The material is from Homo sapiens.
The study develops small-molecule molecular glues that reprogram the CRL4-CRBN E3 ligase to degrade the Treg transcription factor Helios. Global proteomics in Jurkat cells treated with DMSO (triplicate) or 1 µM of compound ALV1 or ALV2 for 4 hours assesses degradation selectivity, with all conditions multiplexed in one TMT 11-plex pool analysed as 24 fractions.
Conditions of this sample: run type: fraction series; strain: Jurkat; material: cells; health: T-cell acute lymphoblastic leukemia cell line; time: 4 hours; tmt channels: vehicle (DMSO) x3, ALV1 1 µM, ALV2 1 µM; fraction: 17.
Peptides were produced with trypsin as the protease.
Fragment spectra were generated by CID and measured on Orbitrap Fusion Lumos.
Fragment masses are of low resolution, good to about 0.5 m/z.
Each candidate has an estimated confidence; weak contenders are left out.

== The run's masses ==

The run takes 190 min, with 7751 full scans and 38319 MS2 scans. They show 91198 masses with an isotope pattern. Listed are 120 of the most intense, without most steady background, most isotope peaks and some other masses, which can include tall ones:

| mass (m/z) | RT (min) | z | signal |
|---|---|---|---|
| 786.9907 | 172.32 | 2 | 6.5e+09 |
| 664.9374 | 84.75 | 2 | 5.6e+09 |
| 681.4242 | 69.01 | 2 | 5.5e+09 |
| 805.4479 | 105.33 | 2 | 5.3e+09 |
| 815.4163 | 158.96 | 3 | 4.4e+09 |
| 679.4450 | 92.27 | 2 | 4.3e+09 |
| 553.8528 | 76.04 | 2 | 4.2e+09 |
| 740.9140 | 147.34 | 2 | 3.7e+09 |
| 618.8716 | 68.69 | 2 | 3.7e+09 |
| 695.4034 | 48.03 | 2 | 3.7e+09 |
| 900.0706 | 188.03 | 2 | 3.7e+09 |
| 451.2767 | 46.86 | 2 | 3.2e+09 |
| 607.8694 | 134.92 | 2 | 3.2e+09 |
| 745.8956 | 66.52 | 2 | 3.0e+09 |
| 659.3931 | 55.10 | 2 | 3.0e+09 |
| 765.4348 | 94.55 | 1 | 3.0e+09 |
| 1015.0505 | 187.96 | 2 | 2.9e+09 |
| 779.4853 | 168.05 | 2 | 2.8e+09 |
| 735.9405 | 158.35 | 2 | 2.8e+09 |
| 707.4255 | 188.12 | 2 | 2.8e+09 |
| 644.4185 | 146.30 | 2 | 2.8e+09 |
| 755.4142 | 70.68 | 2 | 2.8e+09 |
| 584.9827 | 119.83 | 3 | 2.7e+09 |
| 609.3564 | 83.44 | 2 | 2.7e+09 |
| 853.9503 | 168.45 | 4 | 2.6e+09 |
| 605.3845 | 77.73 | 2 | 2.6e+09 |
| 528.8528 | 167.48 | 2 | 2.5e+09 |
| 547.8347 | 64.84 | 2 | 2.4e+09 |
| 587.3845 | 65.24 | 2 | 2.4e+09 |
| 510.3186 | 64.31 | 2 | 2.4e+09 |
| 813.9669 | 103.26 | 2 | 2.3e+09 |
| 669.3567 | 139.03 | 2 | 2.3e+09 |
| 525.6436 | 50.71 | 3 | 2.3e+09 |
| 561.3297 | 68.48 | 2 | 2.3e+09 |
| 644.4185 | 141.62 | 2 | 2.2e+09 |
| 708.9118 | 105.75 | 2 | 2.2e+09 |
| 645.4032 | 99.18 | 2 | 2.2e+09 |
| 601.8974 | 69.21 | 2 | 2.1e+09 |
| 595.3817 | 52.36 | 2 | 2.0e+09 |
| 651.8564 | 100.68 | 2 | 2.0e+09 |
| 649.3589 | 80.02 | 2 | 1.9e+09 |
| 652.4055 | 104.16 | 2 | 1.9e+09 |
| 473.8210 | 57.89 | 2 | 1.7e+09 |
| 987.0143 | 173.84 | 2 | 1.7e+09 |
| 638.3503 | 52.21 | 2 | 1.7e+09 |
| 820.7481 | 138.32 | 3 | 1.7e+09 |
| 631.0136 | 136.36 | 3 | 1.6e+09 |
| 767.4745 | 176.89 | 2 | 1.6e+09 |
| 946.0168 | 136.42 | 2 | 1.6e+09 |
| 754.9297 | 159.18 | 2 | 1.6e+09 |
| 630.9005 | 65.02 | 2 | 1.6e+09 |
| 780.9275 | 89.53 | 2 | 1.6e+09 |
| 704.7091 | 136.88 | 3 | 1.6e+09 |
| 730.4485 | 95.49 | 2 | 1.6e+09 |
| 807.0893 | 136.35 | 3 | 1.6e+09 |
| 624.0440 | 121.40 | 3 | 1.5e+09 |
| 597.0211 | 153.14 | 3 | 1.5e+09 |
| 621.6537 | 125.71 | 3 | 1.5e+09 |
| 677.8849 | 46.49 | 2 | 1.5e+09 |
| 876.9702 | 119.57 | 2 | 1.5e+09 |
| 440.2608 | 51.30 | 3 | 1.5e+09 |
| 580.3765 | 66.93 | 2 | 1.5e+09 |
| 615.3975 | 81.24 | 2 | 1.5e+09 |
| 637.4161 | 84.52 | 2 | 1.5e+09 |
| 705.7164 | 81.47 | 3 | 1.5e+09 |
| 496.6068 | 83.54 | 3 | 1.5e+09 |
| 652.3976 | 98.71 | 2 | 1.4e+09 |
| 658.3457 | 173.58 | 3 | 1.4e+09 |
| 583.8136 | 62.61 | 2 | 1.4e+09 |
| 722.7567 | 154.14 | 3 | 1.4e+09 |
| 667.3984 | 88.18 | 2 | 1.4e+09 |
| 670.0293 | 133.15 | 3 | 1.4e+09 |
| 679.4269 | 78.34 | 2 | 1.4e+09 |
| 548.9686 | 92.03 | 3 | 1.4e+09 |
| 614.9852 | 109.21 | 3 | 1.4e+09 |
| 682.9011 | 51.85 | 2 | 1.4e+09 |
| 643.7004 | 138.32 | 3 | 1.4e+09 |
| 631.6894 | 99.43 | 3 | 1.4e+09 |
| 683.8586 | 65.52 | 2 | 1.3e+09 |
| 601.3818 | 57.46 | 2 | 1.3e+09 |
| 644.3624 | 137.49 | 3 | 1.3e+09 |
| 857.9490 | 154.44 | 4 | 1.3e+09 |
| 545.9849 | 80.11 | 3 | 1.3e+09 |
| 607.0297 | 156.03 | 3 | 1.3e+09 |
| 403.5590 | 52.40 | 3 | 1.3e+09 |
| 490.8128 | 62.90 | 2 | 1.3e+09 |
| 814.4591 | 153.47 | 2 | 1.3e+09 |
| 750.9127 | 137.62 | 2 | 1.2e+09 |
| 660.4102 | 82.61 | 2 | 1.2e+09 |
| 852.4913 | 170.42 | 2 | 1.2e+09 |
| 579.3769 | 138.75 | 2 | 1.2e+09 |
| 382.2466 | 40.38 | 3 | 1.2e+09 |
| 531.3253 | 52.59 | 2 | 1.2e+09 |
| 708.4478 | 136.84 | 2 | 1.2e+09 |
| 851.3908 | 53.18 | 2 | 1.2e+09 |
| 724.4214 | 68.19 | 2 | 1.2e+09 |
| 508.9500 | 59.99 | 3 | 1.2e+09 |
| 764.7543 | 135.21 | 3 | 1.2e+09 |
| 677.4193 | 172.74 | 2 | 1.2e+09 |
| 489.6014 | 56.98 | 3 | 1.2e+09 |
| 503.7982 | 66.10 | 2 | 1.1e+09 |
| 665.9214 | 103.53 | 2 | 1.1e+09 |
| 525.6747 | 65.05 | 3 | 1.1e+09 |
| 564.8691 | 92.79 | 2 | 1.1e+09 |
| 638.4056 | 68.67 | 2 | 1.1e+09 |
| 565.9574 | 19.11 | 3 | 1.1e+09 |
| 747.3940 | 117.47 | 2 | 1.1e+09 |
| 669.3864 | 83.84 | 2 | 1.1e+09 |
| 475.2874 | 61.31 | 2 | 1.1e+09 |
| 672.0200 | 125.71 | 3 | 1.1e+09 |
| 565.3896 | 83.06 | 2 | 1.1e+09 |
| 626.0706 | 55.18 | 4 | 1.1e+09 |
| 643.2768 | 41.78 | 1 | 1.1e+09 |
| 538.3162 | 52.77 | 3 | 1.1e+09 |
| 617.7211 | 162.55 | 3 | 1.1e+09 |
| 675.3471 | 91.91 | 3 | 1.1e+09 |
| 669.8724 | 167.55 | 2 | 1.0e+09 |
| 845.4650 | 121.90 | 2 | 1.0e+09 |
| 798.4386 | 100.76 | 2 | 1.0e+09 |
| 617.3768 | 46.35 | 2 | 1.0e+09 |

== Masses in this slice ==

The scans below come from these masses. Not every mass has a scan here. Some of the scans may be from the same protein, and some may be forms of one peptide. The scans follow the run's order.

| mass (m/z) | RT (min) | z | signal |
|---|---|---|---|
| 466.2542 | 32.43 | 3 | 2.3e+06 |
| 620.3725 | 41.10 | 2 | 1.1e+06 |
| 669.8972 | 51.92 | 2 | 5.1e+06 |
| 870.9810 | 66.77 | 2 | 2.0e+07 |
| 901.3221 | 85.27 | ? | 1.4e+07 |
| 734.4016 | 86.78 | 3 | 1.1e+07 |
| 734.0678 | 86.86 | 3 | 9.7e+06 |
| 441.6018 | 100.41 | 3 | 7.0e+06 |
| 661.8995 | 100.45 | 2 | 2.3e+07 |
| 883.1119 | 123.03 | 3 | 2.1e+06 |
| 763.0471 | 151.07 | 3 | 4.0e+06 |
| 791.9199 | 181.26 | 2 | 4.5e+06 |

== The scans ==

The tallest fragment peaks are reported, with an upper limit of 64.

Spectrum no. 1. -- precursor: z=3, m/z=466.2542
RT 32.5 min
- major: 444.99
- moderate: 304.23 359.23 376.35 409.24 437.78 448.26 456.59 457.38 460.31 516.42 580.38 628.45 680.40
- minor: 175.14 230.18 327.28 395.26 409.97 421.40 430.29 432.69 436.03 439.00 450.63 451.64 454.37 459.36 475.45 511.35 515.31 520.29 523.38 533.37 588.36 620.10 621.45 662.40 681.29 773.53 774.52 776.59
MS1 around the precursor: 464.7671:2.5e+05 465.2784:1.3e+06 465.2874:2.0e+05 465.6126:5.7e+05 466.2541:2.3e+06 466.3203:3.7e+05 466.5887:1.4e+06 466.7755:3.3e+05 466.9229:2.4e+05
Peptide: [+229.1629]-MATFHGM[+15.9949]K[+229.1629] (confident, 99%)
Protein: Choline kinase alpha (CHKA, P35790)
Fragment ions: y1 = 376.35; b5^2+ = 409.24; b6^2+ = 437.78; parent-H2O^3+ = 460.31; b7^2+ = 511.35; b3-NH3 = 516.42; y2 = 523.38; b3 = 533.37; y3 = 580.38; b4-H2O = 662.40; b4 = 680.40; b4 13C = 681.29

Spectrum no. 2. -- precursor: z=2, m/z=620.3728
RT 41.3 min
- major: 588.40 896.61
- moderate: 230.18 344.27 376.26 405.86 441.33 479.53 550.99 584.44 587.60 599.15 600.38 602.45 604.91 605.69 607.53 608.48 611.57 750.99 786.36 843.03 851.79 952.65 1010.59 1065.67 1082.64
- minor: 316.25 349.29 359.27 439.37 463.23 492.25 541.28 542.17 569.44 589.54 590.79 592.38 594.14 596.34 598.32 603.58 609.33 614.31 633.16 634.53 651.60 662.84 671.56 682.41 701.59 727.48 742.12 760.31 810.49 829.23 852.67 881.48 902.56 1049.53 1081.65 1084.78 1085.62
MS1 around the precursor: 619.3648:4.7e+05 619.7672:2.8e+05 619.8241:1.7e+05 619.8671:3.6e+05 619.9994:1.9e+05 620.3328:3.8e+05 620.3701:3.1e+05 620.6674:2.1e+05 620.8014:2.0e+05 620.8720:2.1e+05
Peptide: [+229.1629]-NPQLQAAIR (confident, 99%)
Protein: 2-(3-amino-3-carboxypropyl)histidine synthase subunit 1 (DPH1, Q9BZG8)
Fragment ions: a1 = 316.25; b1 = 344.27; y3 = 359.27; b2 = 441.33; b3 = 569.44; parent-H2O^2+ = 611.57; y6 = 671.56; b4 = 682.41; b5 = 810.49; b6 = 881.48; y8 = 896.61; b7 = 952.65; b8 = 1065.67

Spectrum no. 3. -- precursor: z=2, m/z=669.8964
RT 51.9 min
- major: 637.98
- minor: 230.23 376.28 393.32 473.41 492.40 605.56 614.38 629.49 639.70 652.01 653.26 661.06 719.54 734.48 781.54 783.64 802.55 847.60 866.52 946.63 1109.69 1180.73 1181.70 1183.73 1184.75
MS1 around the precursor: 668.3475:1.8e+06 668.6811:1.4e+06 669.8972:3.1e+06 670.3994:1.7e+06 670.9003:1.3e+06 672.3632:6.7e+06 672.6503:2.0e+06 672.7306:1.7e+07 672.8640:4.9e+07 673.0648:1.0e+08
Peptide: [+229.1629]-YVINM[+15.9949]PK[+229.1629] (probable, 90%)
Protein: Uncharacterized protein C19orf47 (C19orf47, Q8N9M1)
Fragment ions: b1 = 393.32; y2 = 473.41; b2 = 492.40; b3 = 605.56; parent-H2O^2+ = 661.06; b4 = 719.54; b5 = 866.52

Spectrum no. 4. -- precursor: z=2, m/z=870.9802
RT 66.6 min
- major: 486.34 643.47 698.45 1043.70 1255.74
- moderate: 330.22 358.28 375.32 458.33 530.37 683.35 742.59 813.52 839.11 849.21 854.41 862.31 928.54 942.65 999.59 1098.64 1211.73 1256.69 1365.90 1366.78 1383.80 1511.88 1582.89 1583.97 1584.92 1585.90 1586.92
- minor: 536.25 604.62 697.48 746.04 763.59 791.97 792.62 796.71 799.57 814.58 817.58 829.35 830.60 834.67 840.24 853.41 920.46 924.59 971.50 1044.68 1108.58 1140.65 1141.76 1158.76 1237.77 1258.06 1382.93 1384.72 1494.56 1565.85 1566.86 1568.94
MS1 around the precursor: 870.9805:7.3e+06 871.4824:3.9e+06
Peptide: [+229.1629]-QQPDTEAVLN[-17.0265]GK[+229.1629] (likely, 75%)
Protein: Methylosome subunit pICln (CLNS1A, P54105), if the peptide is right
Fragment ions: a1 = 330.22; b1 = 358.28; a2 = 458.33; b2 = 486.34; y3 = 530.37; y4 = 643.47; b4 = 698.45; y5 = 742.59; b5 = 799.57; y6 = 813.52; y6 13C = 814.58; parent-H2O^2+ = 862.31; y7-H2O = 924.59; b6 = 928.54; y7 = 942.65; b7 = 999.59; y8 = 1043.70; y8 13C = 1044.68; b8 = 1098.64; y9-H2O = 1140.65; y9-NH3 = 1141.76; y9 = 1158.76; b9 = 1211.73; y10-H2O = 1237.77; y10 = 1255.74; y10 13C = 1256.69; y11-NH3 = 1366.78; y11 = 1383.80; y11 13C = 1384.72

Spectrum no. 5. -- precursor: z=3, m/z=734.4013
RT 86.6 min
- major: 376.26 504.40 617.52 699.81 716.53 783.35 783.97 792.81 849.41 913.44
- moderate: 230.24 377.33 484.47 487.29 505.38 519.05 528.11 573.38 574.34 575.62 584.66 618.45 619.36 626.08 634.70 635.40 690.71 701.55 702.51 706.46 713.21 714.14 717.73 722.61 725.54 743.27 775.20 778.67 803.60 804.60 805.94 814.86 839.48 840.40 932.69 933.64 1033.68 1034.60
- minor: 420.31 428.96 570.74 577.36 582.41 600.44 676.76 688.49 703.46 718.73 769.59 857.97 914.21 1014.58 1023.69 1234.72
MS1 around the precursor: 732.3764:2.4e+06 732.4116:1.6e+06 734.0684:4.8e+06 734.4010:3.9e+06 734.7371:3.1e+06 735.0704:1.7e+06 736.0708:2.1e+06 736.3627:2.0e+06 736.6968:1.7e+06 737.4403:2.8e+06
Peptide: [+229.1629]-DIDEHQ[+0.9840]SLTESVLQK[+229.1629] (possible, 55%); else [+229.1629]-DIDEHQSLTESVLQK[+229.1629] via the M+1 peak (unlikely, 35%)
Protein: Centrosomal protein of 68 kDa (CEP68, Q76N32)
Fragment ions under the best match: y1 = 376.26; y1 13C = 377.33; b5^2+ = 420.31; y2-NH3 = 487.29; y2 = 504.40; b7^2+ = 528.11; b3 = 573.38; b3 13C = 574.34; b8^2+ = 584.66; y3-NH3 = 600.44; y3 = 617.52; y3 13C = 618.45; b9^2+ = 635.40; b10^2+ = 699.81; b4 = 702.51; b4 13C = 703.46; y4 = 716.53; b11^2+ = 743.27; b12-H2O^2+ = 783.97; b12^2+ = 792.81; y5 = 803.60; y5 13C = 804.60; y12^2+ = 814.86; b5 = 839.48; b13^2+ = 849.41; b14^2+ = 913.44; y6 = 932.69; y6 13C = 933.64; y7 = 1033.68

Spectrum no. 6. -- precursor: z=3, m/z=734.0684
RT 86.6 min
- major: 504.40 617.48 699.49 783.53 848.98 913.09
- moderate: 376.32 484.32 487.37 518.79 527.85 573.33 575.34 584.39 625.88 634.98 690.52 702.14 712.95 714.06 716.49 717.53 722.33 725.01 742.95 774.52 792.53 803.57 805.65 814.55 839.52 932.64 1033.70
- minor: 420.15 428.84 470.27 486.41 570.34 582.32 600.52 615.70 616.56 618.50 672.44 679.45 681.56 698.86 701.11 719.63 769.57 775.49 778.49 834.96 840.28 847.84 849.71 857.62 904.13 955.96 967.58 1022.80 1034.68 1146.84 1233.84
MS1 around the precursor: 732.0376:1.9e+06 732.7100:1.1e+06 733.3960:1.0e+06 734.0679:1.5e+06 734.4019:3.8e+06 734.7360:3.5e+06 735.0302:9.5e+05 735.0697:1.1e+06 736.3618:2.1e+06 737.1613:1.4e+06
Peptide: [+229.1629]-DIDEHQSLTESVLQK[+229.1629] (confident, 99%)
Protein: Centrosomal protein of 68 kDa (CEP68, Q76N32)
Fragment ions: y1 = 376.32; b6^2+ = 484.32; y2-H2O = 486.41; y2-NH3 = 487.37; y2 = 504.40; b7-H2O^2+ = 518.79; b7^2+ = 527.85; b3 = 573.33; b8-H2O^2+ = 575.34; b8^2+ = 584.39; y3-NH3 = 600.52; y3 = 617.48; y3 13C = 618.50; b9-H2O^2+ = 625.88; b9^2+ = 634.98; y10^2+ = 681.56; b10-H2O^2+ = 690.52; b10^2+ = 699.49; y4 = 716.49; y4 13C = 717.53; b11^2+ = 742.95; b12-H2O^2+ = 783.53; b12^2+ = 792.53; y5 = 803.57; y12^2+ = 814.55; b5 = 839.52; b13^2+ = 848.98; b14^2+ = 913.09; y6 = 932.64; b6 = 967.58; y7 = 1033.70; y7 13C = 1034.68; y8 = 1146.84; y9 = 1233.84

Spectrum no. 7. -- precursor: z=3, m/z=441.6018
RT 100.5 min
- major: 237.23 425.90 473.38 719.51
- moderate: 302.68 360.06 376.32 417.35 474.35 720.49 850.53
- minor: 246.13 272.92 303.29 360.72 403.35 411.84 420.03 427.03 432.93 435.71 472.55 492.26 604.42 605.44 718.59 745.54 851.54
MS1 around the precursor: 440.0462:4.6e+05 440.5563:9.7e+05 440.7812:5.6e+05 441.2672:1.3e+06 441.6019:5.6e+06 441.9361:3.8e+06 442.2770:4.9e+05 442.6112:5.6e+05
Against scan 3, this peptide measures about 15.99 Da lighter. The peaks in common include that scan's b2, b3, b4 and y2. Shifted by that mass: scan 3's b5 to 850.53.
Peptide: [+229.1629]-YVINMPK[+229.1629] (confident, 98%)
Protein: Uncharacterized protein C19orf47 (C19orf47, Q8N9M1)
Fragment ions: y2^2+ = 237.23; y3^2+ = 302.68; y4^2+ or b4^2+ = 360.06; y1 = 376.32; b5^2+ = 425.90; parent-H2O^3+ = 435.71; y2 = 473.38; b2 = 492.26; y3 = 604.42; b3 = 605.44; b4 = 719.51; b4 13C = 720.49; b5 = 850.53; b5 13C = 851.54

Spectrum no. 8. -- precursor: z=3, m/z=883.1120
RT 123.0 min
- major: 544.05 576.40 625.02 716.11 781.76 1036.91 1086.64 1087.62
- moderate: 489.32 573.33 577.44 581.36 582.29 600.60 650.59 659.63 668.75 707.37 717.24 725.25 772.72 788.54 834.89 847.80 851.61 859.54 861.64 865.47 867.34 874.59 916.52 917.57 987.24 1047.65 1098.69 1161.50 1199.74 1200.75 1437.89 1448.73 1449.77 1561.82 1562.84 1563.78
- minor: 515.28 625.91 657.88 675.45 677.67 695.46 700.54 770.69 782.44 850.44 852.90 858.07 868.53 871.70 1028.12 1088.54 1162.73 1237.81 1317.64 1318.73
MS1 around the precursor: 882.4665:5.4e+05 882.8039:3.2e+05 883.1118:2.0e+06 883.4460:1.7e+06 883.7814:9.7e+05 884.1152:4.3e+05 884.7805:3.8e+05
Peptide: [+229.1629]-DEVSGAQMNSSLLPQDAVSSNLR (confident, 99%)
Protein: Uncharacterized protein C2orf42 (C2orf42, Q9NWW7)
Fragment ions: y4 = 489.32; y10^2+ = 544.05; b3 = 573.33; y5 = 576.40; y5 13C = 577.44; y11^2+ = 600.60; b10^2+ = 625.02; b11-H2O^2+ = 659.63; y6 = 675.45; y13^2+ = 700.54; b12-H2O^2+ = 716.11; b12^2+ = 725.25; b13-H2O^2+ = 772.72; b13^2+ = 781.76; b6 = 788.54; y8 = 861.64; b7 = 916.52; b7 13C = 917.57; b17^2+ = 987.24; b18^2+ = 1036.91; b8 = 1047.65; y10 = 1086.64; b9 = 1161.50; y11 = 1199.74; b11-H2O = 1317.64; b11-H2O 13C = 1318.73; b12 = 1448.73; b13 = 1561.82; b13 13C = 1562.84

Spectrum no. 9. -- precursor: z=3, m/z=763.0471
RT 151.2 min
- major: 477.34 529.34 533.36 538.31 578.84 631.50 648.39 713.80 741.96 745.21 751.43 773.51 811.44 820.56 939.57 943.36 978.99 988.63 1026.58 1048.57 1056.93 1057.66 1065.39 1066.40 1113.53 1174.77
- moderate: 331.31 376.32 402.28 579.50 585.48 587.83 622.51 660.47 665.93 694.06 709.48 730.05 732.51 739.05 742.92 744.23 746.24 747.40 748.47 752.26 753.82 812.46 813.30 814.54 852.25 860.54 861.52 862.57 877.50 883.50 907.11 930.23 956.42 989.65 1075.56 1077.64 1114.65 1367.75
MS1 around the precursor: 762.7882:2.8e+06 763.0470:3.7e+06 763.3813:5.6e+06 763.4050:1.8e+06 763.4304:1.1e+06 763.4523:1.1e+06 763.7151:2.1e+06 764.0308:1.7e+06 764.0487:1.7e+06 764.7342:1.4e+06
Peptide: [+229.1629]-LEGMLSQSVSSQYN[+0.9840]MAGVR (confident, 98%)
Protein: Methylosome subunit pICln (CLNS1A, P54105)
Fragment ions: y3 = 331.31; y4 = 402.28; b3 = 529.34; y5 = 533.36; b9-H2O^2+ = 578.84; b9^2+ = 587.83; b10-H2O^2+ = 622.51; b10^2+ = 631.50; y6 = 648.39; b4 = 660.47; b11-H2O^2+ = 665.93; b12-H2O^2+ = 730.05; b12^2+ = 739.05; b5 = 773.51; y7 = 811.44; y7 13C = 812.46; y15^2+ = 814.54; b13^2+ = 820.56; b6 = 860.54; y8 = 939.57; b16^2+ = 978.99; b7 = 988.63; b7 13C = 989.65; y9 = 1026.58; b18^2+ = 1056.93; b8 = 1075.56; y10 = 1113.53; y10 13C = 1114.65; b9 = 1174.77

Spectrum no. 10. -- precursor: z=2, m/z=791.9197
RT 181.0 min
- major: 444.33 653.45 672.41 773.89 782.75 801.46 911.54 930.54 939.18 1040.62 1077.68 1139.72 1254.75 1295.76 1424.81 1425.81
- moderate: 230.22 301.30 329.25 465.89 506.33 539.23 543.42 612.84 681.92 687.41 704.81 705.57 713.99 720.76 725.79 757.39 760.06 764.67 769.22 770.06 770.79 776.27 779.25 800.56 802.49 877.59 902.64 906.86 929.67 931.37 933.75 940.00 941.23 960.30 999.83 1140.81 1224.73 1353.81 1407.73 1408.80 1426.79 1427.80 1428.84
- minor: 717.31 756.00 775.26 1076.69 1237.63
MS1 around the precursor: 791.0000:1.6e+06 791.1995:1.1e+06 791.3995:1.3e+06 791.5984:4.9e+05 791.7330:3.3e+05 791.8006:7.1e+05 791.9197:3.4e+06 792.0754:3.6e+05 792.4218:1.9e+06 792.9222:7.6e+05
Peptide: [+229.1629]-VDVEEEFFALR (confident, 99%)
Protein: Proliferation marker protein Ki-67 (MKI67, P46013)
Fragment ions: a1 = 301.30; b1 = 329.25; b2 = 444.33; y4 = 506.33; b3 = 543.42; y5 = 653.45; b4 = 672.41; parent-H2O^2+ = 782.75; b5 = 801.46; b5 13C = 802.49; a6 = 902.64; y7 = 911.54; b6 = 930.54; b6 13C = 931.37; y8 = 1040.62; b7 = 1077.68; y9 = 1139.72; y9 13C = 1140.81; b8 = 1224.73; y10-NH3 = 1237.63; y10 = 1254.75; b9 = 1295.76; b10 = 1408.80

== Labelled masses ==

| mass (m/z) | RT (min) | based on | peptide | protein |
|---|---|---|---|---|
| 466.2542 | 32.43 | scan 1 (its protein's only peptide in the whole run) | [+229.1629]-MATFHGM[+15.9949]K[+229.1629] | CHKA (rests on one peptide) |
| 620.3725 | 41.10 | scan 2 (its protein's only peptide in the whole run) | [+229.1629]-NPQLQAAIR | DPH1 (rests on one peptide) |
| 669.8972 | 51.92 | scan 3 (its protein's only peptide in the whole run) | [+229.1629]-YVINM[+15.9949]PK[+229.1629] | C19orf47 (rests on one peptide) |
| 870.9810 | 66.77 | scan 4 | [+229.1629]-QQPDTEAVLN[-17.0265]GK[+229.1629] (uncertain) | CLNS1A, if the peptide is right |
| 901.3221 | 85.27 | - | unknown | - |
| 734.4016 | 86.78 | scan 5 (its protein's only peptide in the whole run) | [+229.1629]-DIDEHQ[+0.9840]SLTESVLQK[+229.1629] (uncertain) | CEP68 (rests on one peptide) |
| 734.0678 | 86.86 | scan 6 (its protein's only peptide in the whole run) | [+229.1629]-DIDEHQSLTESVLQK[+229.1629] | CEP68 (rests on one peptide) |
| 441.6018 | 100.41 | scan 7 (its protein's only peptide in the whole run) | [+229.1629]-YVINMPK[+229.1629] | C19orf47 (rests on one peptide) |
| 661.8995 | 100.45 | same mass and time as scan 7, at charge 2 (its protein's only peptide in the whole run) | [+229.1629]-YVINMPK[+229.1629] | C19orf47 (rests on one peptide) |
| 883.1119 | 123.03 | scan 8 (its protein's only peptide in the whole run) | [+229.1629]-DEVSGAQMNSSLLPQDAVSSNLR | C2orf42 (rests on one peptide) |
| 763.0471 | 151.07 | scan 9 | [+229.1629]-LEGMLSQSVSSQYN[+0.9840]MAGVR | CLNS1A |
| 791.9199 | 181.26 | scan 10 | [+229.1629]-VDVEEEFFALR | MKI67 |